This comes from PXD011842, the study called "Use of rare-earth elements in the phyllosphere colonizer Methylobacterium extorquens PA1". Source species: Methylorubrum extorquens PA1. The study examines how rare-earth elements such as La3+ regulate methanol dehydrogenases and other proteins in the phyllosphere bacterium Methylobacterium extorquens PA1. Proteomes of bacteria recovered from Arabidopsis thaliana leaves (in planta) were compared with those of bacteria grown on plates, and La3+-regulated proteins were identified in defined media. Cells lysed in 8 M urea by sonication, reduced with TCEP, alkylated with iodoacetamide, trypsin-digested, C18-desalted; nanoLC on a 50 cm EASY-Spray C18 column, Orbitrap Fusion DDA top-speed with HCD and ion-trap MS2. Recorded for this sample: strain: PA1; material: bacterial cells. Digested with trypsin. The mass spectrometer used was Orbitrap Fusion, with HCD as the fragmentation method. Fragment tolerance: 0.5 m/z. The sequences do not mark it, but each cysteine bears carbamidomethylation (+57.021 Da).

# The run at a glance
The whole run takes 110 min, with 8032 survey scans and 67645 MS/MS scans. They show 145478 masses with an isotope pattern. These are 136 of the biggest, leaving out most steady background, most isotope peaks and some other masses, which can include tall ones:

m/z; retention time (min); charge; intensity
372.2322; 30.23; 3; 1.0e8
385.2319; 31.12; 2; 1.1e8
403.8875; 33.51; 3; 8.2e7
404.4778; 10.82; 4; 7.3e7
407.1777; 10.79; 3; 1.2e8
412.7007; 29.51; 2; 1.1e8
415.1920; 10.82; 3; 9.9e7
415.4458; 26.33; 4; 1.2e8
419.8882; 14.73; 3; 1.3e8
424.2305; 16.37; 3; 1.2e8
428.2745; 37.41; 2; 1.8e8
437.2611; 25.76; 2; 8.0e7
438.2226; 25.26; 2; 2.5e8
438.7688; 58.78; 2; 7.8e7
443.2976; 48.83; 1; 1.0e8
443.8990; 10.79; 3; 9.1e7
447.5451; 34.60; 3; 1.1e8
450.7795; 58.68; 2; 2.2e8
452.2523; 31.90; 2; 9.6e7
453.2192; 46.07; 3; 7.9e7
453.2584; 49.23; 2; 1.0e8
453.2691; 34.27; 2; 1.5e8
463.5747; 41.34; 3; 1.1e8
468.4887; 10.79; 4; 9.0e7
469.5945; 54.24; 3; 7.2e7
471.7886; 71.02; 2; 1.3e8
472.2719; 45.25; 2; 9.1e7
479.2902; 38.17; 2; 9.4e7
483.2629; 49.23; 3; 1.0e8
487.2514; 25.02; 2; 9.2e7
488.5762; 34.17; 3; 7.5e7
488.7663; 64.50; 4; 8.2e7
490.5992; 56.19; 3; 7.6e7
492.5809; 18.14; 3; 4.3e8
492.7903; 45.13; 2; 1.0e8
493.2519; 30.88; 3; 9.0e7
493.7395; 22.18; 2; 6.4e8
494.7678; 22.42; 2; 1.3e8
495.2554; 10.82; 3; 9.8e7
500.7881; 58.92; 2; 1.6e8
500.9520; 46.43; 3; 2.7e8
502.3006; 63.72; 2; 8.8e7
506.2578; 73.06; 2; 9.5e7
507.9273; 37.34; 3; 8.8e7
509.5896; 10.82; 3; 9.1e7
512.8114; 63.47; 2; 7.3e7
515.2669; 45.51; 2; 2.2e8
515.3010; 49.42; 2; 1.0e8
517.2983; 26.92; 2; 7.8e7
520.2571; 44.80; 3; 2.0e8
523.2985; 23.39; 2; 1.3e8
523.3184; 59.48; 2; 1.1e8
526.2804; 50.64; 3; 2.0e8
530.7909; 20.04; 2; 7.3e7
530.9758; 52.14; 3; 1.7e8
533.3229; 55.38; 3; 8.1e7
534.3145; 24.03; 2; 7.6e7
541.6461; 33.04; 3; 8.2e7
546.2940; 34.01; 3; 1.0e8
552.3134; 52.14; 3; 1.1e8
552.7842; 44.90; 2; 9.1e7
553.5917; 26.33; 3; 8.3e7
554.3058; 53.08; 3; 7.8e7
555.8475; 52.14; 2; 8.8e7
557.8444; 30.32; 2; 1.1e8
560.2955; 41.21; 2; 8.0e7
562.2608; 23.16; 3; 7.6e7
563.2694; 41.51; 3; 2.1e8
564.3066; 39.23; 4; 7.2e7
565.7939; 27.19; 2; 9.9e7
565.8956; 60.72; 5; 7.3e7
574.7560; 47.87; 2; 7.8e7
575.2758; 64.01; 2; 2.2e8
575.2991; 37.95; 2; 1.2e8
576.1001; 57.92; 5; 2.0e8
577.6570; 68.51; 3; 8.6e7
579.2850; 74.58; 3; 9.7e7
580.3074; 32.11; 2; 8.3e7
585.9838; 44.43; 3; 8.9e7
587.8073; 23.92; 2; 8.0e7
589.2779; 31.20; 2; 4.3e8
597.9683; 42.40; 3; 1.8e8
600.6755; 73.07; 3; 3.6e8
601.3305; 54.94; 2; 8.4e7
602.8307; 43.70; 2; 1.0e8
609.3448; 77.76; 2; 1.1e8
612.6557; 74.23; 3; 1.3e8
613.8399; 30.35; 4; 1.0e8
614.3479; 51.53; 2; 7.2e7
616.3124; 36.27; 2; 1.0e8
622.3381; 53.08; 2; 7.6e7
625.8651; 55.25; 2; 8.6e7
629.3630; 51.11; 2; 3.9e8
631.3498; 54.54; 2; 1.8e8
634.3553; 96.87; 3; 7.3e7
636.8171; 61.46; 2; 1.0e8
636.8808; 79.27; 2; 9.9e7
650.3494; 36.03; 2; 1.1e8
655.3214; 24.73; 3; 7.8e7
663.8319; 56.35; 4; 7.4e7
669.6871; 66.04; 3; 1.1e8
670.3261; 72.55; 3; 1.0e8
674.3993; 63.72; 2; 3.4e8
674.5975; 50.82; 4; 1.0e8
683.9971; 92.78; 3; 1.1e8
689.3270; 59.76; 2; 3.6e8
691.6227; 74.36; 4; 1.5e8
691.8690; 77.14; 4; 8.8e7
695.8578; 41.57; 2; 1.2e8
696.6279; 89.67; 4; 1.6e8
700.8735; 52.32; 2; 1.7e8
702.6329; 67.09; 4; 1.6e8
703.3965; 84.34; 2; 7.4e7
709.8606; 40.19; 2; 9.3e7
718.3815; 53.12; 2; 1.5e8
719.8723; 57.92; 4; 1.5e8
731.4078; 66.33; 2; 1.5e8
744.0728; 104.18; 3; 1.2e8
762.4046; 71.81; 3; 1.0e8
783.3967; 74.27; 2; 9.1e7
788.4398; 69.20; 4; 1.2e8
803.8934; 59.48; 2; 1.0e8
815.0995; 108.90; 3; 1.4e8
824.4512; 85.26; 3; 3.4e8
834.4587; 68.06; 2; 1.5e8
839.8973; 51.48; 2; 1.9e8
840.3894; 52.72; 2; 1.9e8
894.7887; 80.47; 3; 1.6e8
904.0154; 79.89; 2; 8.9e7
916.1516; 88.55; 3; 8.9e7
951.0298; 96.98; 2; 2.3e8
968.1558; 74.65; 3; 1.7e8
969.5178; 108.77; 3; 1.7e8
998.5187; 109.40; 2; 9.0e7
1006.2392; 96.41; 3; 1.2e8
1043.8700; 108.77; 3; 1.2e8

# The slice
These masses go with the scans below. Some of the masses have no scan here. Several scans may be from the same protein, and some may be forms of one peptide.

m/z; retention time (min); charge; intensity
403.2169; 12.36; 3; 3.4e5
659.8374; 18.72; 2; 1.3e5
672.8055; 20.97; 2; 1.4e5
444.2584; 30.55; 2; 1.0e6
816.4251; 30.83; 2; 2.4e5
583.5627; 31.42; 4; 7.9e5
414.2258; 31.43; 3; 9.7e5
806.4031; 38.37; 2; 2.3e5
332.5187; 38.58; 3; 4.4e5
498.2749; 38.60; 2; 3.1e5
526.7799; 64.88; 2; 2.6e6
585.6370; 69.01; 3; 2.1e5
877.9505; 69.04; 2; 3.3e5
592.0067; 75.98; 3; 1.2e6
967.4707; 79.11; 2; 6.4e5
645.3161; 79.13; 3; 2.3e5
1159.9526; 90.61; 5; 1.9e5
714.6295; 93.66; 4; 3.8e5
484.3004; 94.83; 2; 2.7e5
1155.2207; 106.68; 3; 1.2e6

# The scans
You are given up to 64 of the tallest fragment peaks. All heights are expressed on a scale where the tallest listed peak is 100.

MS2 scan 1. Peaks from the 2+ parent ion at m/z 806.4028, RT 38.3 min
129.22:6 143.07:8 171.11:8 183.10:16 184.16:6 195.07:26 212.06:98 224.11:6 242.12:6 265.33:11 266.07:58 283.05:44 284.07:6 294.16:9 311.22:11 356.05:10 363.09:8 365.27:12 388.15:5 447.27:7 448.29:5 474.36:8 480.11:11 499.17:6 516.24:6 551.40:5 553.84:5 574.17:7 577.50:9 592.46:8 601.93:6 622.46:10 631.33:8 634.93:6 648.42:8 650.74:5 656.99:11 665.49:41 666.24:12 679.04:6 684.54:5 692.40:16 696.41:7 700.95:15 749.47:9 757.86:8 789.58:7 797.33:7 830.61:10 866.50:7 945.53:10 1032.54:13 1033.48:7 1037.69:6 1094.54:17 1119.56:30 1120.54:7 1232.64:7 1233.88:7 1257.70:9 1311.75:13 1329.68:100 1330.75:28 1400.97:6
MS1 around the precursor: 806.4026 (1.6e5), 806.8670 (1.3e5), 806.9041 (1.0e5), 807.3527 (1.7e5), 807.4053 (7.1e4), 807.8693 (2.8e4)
Candidate peptides:
- NPAPLSSDNEAGALQK: high
Protein: HpnL family protein (KEC54_18970, A0AAX3WAN3, Methylorubrum extorquens)
Identified fragments: 129.22 -> y1-H2O; 195.07 -> b2-NH3; 212.06 -> b2; 266.07 -> b3-NH3; 283.05 -> b3; 363.09 -> b4-NH3; 388.15 -> y3; 516.24 -> y5; 551.40 -> y11-H2O(2+); 665.49 -> y13(2+); 700.95 -> y14(2+); 749.47 -> y15(2+); 797.33 -> precursor-H2O(2+); 830.61 -> y8; 945.53 -> y9; 1032.54 -> y10; 1033.48 -> y10+i; 1119.56 -> y11; 1120.54 -> y11+i; 1232.64 -> y12; 1311.75 -> y13-H2O; 1329.68 -> y13; 1330.75 -> y13+i

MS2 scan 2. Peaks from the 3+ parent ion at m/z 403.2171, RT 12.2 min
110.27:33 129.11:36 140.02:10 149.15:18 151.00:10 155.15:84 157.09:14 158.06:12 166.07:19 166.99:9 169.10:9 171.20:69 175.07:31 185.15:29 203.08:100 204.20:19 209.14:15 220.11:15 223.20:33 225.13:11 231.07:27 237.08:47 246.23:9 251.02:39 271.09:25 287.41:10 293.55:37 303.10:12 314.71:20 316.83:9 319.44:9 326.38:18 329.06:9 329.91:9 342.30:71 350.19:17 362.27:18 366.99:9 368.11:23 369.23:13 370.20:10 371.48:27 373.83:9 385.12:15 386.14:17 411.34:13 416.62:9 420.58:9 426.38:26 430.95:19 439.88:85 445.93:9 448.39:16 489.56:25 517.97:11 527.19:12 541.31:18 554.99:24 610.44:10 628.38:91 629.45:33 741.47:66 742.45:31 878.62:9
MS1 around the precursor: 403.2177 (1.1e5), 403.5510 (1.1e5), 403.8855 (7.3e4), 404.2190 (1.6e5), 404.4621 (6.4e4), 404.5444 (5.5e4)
Candidate peptides:
- VMVHLSHGTAR: high
Protein: Zn-binding quinone oxidoreductase (TK0001_5229, A0A2N9AWV2, Methylorubrum extorquens)
Identified fragments: 110.27 -> immonium H; 157.09 -> y1-H2O; 175.07 -> y1; 203.08 -> a2; 231.07 -> b2; 246.23 -> y2; 271.09 -> y5(2+); 293.55 -> y8(3+); 314.71 -> y6(2+); 371.48 -> y7(2+); 439.88 -> y8(2+); 489.56 -> y9(2+); 541.31 -> y5; 554.99 -> y10(2+); 628.38 -> y6; 629.45 -> y6+i; 741.47 -> y7; 742.45 -> y7+i; 878.62 -> y8

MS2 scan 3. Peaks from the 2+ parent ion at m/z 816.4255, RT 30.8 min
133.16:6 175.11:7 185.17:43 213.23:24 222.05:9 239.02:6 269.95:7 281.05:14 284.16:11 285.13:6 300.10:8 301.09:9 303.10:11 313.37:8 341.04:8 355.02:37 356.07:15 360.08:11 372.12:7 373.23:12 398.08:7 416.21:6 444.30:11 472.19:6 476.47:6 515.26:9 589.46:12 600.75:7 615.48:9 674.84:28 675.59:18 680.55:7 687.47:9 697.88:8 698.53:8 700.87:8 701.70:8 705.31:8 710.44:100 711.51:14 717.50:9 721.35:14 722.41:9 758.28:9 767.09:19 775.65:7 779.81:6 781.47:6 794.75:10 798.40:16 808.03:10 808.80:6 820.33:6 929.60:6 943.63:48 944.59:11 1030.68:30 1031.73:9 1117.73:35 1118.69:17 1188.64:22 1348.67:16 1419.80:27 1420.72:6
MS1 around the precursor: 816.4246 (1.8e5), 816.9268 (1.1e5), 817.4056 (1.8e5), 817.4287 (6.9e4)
Candidate peptides:
- VIACASSPEKLETAR: high
Protein: Zn-binding quinone oxidoreductase (TK0001_5229, A0A2N9AWV2, Methylorubrum extorquens)
Identified fragments: 175.11 -> y1; 185.17 -> a2; 213.23 -> b2; 284.16 -> b3; 416.21 -> a4; 444.30 -> b4; 476.47 -> y4; 515.26 -> b5; 589.46 -> y5; 674.84 -> y12(2+); 710.44 -> y13(2+); 717.50 -> y6; 767.09 -> y14(2+); 943.63 -> y8; 944.59 -> y8+i; 1030.68 -> y9; 1031.73 -> y9+i; 1117.73 -> y10; 1118.69 -> y10+i; 1188.64 -> y11; 1348.67 -> y12; 1419.80 -> y13; 1420.72 -> y13+i

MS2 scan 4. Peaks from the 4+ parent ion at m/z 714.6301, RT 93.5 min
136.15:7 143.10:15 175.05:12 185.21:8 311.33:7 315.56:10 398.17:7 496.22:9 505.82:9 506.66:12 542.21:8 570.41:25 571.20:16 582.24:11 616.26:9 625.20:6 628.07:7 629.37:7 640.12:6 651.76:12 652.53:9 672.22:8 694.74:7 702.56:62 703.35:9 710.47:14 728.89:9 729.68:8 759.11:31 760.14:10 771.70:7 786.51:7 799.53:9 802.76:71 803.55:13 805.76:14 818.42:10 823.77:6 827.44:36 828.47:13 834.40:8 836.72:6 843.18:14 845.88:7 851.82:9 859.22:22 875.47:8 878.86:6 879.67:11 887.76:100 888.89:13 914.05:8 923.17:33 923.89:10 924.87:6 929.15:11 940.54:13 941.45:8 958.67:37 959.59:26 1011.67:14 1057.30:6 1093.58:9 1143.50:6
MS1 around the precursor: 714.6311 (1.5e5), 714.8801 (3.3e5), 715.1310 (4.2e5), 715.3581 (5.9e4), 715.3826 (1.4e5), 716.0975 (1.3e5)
Candidate peptides:
- VPEAVSDEIAAGLSITYGTTLHALRDR: high
Protein: a variant or close relative of Zn-binding quinone oxidoreductase (TK0001_5229, A0A2N9AWV2, Methylorubrum extorquens)
Identified fragments: 136.15 -> immonium Y; 175.05 -> y1; 496.22 -> b5; 506.66 -> y13(3+) or b10(2+); 570.41 -> y10(2+) or b12(2+); 702.56 -> y12(2+); 710.47 -> precursor-H2O(4+); 759.11 -> y13(2+); 799.53 -> a8; 802.76 -> y14(2+); 827.44 -> b8; 828.47 -> b8+i; 859.22 -> y15(2+) or b17(2+); 887.76 -> y16(2+) or b18(2+); 923.17 -> y17(2+); 929.15 -> b19-H2O(2+); 940.54 -> b9; 941.45 -> b9+i; 958.67 -> y18(2+); 1011.67 -> b10

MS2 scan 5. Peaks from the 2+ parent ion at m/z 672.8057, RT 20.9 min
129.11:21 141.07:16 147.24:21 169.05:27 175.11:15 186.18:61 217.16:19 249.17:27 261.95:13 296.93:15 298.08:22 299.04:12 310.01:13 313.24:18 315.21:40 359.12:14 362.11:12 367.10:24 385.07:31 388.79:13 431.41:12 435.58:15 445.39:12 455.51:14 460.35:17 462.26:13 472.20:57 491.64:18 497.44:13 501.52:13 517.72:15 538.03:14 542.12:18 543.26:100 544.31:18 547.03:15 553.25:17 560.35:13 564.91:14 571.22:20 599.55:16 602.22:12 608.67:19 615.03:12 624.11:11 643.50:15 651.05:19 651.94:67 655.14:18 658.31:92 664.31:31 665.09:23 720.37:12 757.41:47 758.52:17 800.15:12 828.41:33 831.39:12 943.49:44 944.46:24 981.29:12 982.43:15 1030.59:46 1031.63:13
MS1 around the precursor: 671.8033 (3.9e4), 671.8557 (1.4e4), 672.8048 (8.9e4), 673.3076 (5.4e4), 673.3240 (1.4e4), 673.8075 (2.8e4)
Candidate peptides: unassigned

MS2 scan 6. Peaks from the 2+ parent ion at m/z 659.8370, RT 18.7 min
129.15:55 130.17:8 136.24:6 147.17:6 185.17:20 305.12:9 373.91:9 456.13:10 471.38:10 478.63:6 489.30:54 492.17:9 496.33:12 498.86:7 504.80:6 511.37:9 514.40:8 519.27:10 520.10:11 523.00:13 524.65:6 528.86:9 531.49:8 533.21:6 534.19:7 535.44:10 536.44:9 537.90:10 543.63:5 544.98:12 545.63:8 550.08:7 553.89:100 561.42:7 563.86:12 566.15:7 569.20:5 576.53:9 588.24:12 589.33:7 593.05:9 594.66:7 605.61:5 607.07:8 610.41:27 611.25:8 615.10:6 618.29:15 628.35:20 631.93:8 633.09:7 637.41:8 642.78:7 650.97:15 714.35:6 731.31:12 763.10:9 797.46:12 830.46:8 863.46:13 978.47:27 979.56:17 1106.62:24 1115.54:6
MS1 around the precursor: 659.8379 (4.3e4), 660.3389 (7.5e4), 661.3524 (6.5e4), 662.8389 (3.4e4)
Candidate peptides:
- VLKDCDVPSTGK: high
Protein: Uncharacterized protein (TK0001_2834, A0A2N9AQ19, Methylorubrum extorquens)
Identified fragments: 129.15 -> y1-H2O; 147.17 -> y1; 185.17 -> a2; 305.12 -> y3; 456.13 -> b4; 471.38 -> y5-H2O; 489.30 -> y5; 544.98 -> y10-H2O(2+); 553.89 -> y10(2+); 588.24 -> y6 or a5; 610.41 -> y11(2+); 650.97 -> precursor-H2O(2+); 714.35 -> b6-NH3; 731.31 -> b6; 830.46 -> b7; 863.46 -> y8; 978.47 -> y9; 979.56 -> y9+i; 1106.62 -> y10; 1115.54 -> b10

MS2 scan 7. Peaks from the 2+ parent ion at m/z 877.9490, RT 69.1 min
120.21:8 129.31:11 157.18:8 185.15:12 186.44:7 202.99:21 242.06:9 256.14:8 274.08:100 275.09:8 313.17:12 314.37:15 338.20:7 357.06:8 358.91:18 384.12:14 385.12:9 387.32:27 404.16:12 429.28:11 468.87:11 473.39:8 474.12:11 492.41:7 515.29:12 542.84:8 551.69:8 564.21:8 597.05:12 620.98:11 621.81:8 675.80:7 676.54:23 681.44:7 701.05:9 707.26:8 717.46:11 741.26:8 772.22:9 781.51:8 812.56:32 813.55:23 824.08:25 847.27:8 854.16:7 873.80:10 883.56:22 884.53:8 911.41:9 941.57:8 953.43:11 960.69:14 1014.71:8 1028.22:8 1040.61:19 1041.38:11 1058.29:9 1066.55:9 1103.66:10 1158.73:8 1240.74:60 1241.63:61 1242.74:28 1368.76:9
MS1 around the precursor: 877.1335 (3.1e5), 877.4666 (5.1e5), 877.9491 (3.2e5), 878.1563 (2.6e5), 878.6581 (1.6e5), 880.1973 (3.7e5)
Candidate peptides:
- MAALQPEMAPLEAQVR: high
Protein: Uncharacterized protein (TK0001_2834, A0A2N9AQ19, Methylorubrum extorquens)
Identified fragments: 157.18 -> y1-H2O; 185.15 -> b2-H2O; 202.99 -> b2; 274.08 -> b3 or y2; 387.32 -> b4; 473.39 -> y4; 515.29 -> b5; 620.98 -> y11(2+); 741.26 -> b7; 812.56 -> y7; 883.56 -> y8; 884.53 -> y8+i; 1014.71 -> y9; 1040.61 -> b10; 1240.74 -> y11; 1368.76 -> y12

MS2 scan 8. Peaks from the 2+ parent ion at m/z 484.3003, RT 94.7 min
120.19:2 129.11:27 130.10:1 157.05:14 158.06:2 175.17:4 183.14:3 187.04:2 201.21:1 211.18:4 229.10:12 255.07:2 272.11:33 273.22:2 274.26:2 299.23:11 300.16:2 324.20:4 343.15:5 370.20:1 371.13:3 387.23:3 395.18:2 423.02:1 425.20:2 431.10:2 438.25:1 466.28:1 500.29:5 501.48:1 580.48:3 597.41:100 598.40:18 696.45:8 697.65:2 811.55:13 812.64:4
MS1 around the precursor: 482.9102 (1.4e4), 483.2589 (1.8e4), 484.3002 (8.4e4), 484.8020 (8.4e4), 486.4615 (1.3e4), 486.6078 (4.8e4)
Candidate peptides:
- ALLAIDVPR: low
- PLALAVLDR: very low
More than one sequence is compatible with the scan.
Protein: Uncharacterized protein (TK0001_0468, A0A2N9AIS6, Methylorubrum extorquens), if the peptide is right
Identified fragments, assuming the first: 157.05 -> y1-H2O or a2; 175.17 -> y1; 272.11 -> y2; 371.13 -> y3; 597.41 -> b6; 598.40 -> b6+i; 696.45 -> b7; 697.65 -> b7+i

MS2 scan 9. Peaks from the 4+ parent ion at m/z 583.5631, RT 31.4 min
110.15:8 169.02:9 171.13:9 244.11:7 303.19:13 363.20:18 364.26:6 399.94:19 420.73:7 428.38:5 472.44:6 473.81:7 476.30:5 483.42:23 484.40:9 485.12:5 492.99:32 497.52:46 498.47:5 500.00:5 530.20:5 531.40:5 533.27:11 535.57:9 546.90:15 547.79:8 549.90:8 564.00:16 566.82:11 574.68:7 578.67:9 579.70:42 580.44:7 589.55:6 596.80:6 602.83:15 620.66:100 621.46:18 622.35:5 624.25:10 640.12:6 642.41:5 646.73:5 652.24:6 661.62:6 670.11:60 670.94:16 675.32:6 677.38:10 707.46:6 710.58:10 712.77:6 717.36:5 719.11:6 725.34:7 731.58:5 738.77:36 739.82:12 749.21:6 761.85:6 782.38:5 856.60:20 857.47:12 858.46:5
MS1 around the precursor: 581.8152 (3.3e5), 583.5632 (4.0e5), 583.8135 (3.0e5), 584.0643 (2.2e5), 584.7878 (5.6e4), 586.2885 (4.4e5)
Candidate peptides:
- AGRLENSQHVAAIADRPLEQR: high
Protein: Tellurite resistance protein TerB (BK022_23580, A0A1S1P0Y4, Methylorubrum extorquens)
Identified fragments: 110.15 -> immonium H; 303.19 -> y2; 399.94 -> y6(2+); 492.99 -> y13(3+) or y8(2+); 497.52 -> b9(2+); 535.57 -> y14(3+); 546.90 -> b10(2+); 620.66 -> y11(2+); 624.25 -> b6-NH3 or y5-H2O; 642.41 -> y5; 670.11 -> y12(2+); 738.77 -> y13(2+); 856.60 -> b8; 857.47 -> b8+i

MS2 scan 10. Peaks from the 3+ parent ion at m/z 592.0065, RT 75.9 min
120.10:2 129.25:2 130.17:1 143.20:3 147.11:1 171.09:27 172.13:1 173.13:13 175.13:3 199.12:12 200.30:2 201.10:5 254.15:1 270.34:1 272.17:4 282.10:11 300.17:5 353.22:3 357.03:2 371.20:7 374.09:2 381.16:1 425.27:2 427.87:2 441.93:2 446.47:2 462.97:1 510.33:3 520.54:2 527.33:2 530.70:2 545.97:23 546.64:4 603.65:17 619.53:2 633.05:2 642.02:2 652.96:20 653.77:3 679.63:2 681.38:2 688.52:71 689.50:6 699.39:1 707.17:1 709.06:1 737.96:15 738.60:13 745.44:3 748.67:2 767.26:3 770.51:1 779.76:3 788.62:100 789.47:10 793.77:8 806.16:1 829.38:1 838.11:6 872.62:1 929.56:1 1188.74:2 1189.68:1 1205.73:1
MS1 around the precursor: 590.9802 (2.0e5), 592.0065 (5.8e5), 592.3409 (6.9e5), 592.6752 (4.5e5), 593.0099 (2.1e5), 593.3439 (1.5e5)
Candidate peptides:
- VVTVAVDAMTFIRPVR: high
Protein: Acyl-CoA thioesterase (BK022_23080, A0A1S1NVY9, Methylorubrum extorquens)
Identified fragments: 171.09 -> a2; 175.13 -> y1; 199.12 -> b2; 272.17 -> a3; 282.10 -> b3-H2O; 300.17 -> b3; 353.22 -> y3-H2O; 371.20 -> y3; 545.97 -> y9(2+); 603.65 -> y10(2+); 652.96 -> y11(2+); 688.52 -> y12(2+); 737.96 -> y13(2+); 788.62 -> y14(2+); 838.11 -> y15(2+); 1188.74 -> y10-NH3; 1189.68 -> y10-NH3+i

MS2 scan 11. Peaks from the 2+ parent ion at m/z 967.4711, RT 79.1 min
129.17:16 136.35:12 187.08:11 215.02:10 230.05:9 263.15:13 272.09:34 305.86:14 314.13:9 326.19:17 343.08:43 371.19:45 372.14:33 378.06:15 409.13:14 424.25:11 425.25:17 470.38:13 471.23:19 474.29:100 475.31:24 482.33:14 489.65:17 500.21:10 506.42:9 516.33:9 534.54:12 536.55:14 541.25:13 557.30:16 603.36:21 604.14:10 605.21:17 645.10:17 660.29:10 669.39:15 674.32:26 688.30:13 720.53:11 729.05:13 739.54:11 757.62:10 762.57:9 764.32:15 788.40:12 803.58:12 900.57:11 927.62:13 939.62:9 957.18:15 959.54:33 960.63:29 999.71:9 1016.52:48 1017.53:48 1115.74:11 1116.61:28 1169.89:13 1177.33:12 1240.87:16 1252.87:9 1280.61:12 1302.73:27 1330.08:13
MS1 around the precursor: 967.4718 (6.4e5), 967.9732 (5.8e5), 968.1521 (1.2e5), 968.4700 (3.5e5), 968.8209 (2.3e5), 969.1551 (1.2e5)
Candidate peptides:
- GVDVVYDAVGGDLAEPAMR: high
Protein: Zn-binding quinone oxidoreductase (TK0001_5229, A0A2N9AWV2, Methylorubrum extorquens)
Identified fragments: 129.17 -> a2; 272.09 -> b3; 371.19 -> b4; 470.38 -> b5; 474.29 -> y4; 475.31 -> y4+i; 603.36 -> y5; 674.32 -> y6; 900.57 -> b9-H2O; 959.54 -> y9; 1016.52 -> y10

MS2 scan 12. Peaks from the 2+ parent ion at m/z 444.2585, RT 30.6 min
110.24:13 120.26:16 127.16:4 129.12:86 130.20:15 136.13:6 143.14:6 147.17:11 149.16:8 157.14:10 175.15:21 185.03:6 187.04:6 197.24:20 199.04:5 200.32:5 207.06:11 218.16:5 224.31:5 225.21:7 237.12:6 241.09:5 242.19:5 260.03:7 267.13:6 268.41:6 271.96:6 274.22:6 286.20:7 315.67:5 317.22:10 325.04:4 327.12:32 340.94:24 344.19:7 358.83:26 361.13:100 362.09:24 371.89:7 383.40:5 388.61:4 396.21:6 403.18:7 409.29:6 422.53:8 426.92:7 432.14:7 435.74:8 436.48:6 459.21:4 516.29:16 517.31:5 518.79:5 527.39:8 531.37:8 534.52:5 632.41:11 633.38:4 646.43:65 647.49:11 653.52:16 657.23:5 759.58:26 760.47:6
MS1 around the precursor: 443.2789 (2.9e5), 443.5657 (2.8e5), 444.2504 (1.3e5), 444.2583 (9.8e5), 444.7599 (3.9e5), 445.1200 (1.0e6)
Candidate peptides:
- KIAVDWR: medium
Identified fragments: 157.14 -> y1-H2O; 175.15 -> y1; 224.31 -> b2-H2O; 225.21 -> b2-NH3; 242.19 -> b2; 344.19 -> y2-NH3; 361.13 -> y2; 362.09 -> y2+i; 459.21 -> y3-NH3; 527.39 -> b5; 646.43 -> y5; 647.49 -> y5+i; 759.58 -> y6; 760.47 -> y6+i

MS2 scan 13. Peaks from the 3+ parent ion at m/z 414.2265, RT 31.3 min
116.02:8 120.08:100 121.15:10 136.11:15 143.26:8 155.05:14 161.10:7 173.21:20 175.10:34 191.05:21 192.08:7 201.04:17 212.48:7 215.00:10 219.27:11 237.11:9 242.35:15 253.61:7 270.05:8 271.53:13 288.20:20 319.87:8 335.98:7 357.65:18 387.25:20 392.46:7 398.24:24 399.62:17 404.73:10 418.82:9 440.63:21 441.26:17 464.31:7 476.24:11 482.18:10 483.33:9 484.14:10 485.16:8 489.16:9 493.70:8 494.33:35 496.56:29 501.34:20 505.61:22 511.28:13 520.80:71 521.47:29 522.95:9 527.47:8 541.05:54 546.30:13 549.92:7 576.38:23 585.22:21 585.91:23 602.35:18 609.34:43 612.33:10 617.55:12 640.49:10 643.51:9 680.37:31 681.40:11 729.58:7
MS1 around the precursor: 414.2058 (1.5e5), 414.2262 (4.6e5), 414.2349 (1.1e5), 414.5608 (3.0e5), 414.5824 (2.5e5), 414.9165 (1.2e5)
Candidate peptides: unassigned

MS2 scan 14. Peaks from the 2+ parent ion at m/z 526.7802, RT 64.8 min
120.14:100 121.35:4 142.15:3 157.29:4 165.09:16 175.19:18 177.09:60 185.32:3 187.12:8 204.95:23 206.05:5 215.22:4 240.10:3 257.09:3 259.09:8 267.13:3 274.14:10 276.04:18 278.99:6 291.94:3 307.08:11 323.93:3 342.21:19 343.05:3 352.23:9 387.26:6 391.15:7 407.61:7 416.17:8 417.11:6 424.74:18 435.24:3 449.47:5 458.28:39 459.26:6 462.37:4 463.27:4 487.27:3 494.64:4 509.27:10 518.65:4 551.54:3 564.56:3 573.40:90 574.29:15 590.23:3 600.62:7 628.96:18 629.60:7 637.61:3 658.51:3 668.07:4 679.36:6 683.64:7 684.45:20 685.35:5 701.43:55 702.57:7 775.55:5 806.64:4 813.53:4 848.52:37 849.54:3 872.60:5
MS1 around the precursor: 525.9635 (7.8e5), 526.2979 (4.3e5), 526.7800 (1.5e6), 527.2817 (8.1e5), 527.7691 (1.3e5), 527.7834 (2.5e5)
Candidate peptides:
- GFFQDALVR: high
Protein: Tellurite resistance protein TerB (BK022_23580, A0A1S1P0Y4, Methylorubrum extorquens)
Identified fragments: 120.14 -> immonium F; 175.19 -> y1; 177.09 -> a2; 187.12 -> b2-H2O; 204.95 -> b2; 274.14 -> y2; 342.21 -> y6-H2O(2+); 352.23 -> b3; 387.26 -> y3; 424.74 -> y7(2+); 458.28 -> y4; 459.26 -> y4+i; 573.40 -> y5; 574.29 -> y5+i; 684.45 -> y6-NH3; 685.35 -> y6-NH3+i; 701.43 -> y6; 702.57 -> y6+i; 848.52 -> y7; 849.54 -> y7+i

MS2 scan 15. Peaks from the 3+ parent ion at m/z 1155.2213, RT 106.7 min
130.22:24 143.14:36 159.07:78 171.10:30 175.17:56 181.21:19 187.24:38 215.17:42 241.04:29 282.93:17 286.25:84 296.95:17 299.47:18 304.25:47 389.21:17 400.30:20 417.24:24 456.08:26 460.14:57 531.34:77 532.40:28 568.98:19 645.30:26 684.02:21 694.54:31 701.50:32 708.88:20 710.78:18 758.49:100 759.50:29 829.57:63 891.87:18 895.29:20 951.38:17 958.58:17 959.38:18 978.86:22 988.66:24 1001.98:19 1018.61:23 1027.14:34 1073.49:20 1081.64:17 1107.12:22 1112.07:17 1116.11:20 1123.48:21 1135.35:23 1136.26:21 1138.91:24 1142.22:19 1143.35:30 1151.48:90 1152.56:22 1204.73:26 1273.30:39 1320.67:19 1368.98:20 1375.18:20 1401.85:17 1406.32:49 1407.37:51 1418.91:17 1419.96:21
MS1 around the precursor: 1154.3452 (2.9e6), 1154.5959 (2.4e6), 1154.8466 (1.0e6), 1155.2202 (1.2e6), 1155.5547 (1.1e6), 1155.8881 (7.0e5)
Candidate peptides:
- TIAMPADTNANGDIFGGWVLSQMDQAGGIAGVER picked at isotope +1: medium
- TIAMPADTNANGDIFGGWVLSQMDQ[+0.9840]AGGIAGVER: very low
- TIAMPADTNAN[+0.9840]GDIFGGWVLSQMDQAGGIAGVER: very low
Either deamidation, or the instrument picked a heavier isotope.
Protein: Acyl-CoA thioesterase (BK022_23080, A0A1S1NVY9, Methylorubrum extorquens)
Identified fragments, assuming the first: 159.07 -> immonium W; 175.17 -> y1; 187.24 -> a2; 215.17 -> b2; 286.25 -> b3; 304.25 -> y2; 417.24 -> b4; 460.14 -> y4; 531.34 -> y5; 532.40 -> y5+i; 701.50 -> y7; 758.49 -> y8; 759.50 -> y8+i; 829.57 -> y9

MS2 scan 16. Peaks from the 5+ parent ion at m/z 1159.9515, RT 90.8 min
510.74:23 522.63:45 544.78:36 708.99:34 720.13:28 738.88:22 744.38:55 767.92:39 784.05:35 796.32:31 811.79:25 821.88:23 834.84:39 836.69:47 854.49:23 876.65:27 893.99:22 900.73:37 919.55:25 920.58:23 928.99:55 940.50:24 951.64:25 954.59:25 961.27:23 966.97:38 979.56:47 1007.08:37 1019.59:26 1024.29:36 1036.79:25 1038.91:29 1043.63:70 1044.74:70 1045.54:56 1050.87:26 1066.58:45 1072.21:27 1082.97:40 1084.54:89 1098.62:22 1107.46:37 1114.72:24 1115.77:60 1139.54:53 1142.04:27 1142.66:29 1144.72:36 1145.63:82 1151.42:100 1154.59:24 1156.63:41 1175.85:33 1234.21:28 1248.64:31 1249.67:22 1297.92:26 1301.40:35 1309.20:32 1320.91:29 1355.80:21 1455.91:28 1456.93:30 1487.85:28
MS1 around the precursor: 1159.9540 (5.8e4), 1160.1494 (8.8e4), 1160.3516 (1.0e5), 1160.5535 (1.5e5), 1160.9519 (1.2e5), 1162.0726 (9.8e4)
Candidate peptides: no peptide assigned

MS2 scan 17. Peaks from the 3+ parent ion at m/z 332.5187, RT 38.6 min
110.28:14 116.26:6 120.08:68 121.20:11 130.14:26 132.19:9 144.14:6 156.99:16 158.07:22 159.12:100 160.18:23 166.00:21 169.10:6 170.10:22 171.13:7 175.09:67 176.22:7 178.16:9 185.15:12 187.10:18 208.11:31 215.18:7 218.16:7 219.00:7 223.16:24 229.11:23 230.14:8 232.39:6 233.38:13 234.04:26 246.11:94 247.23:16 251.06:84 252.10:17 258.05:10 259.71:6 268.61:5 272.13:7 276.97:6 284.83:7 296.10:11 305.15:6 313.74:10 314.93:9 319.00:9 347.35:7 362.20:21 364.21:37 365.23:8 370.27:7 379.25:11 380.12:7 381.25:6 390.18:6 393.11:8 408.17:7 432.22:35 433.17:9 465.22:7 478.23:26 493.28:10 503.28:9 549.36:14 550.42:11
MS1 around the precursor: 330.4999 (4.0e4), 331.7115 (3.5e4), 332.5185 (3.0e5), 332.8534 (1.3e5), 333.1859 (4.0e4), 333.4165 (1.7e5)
Candidate peptides:
- IHLEAWAR: high
Protein: Acyl-CoA thioesterase (BK022_23080, A0A1S1NVY9, Methylorubrum extorquens)
Identified fragments: 158.07 -> y1-NH3; 159.12 -> immonium W; 175.09 -> y1; 223.16 -> a2; 229.11 -> y2-NH3; 246.11 -> y2; 251.06 -> b2; 364.21 -> b3; 365.23 -> b3+i; 432.22 -> y3; 433.17 -> y3+i; 493.28 -> b4; 503.28 -> y4

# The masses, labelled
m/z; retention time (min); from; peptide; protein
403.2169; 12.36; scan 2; VMVHLSHGTAR; Zn-binding quinone oxidoreductase (A0A2N9AWV2)
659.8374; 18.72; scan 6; VLKDCDVPSTGK; Uncharacterized protein (A0A2N9AQ19)
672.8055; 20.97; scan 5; unassigned; -
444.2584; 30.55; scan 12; KIAVDWR (uncertain); -
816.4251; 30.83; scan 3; VIACASSPEKLETAR; Zn-binding quinone oxidoreductase (A0A2N9AWV2)
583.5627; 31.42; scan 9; AGRLENSQHVAAIADRPLEQR; Tellurite resistance protein TerB (A0A1S1P0Y4)
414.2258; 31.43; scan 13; unassigned; -
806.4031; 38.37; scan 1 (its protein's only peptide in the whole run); NPAPLSSDNEAGALQK; HpnL family protein (A0AAX3WAN3) (rests on one peptide)
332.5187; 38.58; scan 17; IHLEAWAR; Acyl-CoA thioesterase (A0A1S1NVY9)
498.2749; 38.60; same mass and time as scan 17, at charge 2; IHLEAWAR; Acyl-CoA thioesterase (A0A1S1NVY9)
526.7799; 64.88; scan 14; GFFQDALVR; Tellurite resistance protein TerB (A0A1S1P0Y4)
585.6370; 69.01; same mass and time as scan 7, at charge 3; MAALQPEMAPLEAQVR; Uncharacterized protein (A0A2N9AQ19)
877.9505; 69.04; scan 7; MAALQPEMAPLEAQVR; Uncharacterized protein (A0A2N9AQ19)
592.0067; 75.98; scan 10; VVTVAVDAMTFIRPVR; Acyl-CoA thioesterase (A0A1S1NVY9)
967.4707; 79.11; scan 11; GVDVVYDAVGGDLAEPAMR; Zn-binding quinone oxidoreductase (A0A2N9AWV2)
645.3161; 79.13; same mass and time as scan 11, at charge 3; GVDVVYDAVGGDLAEPAMR; Zn-binding quinone oxidoreductase (A0A2N9AWV2)
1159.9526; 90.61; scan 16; unassigned; -
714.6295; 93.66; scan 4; VPEAVSDEIAAGLSITYGTTLHALRDR; a variant or close relative of Zn-binding quinone oxidoreductase (A0A2N9AWV2)
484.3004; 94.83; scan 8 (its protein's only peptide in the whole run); ALLAIDVPR (uncertain); Uncharacterized protein (A0A2N9AIS6), if the peptide is right (rests on one peptide)
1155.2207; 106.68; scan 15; TIAMPADTNANGDIFGGWVLSQMDQAGGIAGVER picked at isotope +1 (uncertain); Acyl-CoA thioesterase (A0A1S1NVY9)

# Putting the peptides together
- Scans 2, 3, 4 and 11: 4 peptides of Zn-binding quinone oxidoreductase (TK0001_5229, A0A2N9AWV2, Methylorubrum extorquens) or of its close relatives.
- Scans 6 and 7: 2 peptides of Uncharacterized protein (TK0001_2834, A0A2N9AQ19, Methylorubrum extorquens). These scans cover residues 203-214 and 223-238 of its 294 residues.
- Scans 9 and 14: 2 peptides of Tellurite resistance protein TerB (BK022_23580, A0A1S1P0Y4, Methylorubrum extorquens). These scans cover residues 2-10 and 84-104 of its 144 residues.
- Scans 10, 15 and 17: 3 peptides of Acyl-CoA thioesterase (BK022_23080, A0A1S1NVY9, Methylorubrum extorquens). These scans cover residues 20-53, 58-73 and 94-101 of its 139 residues.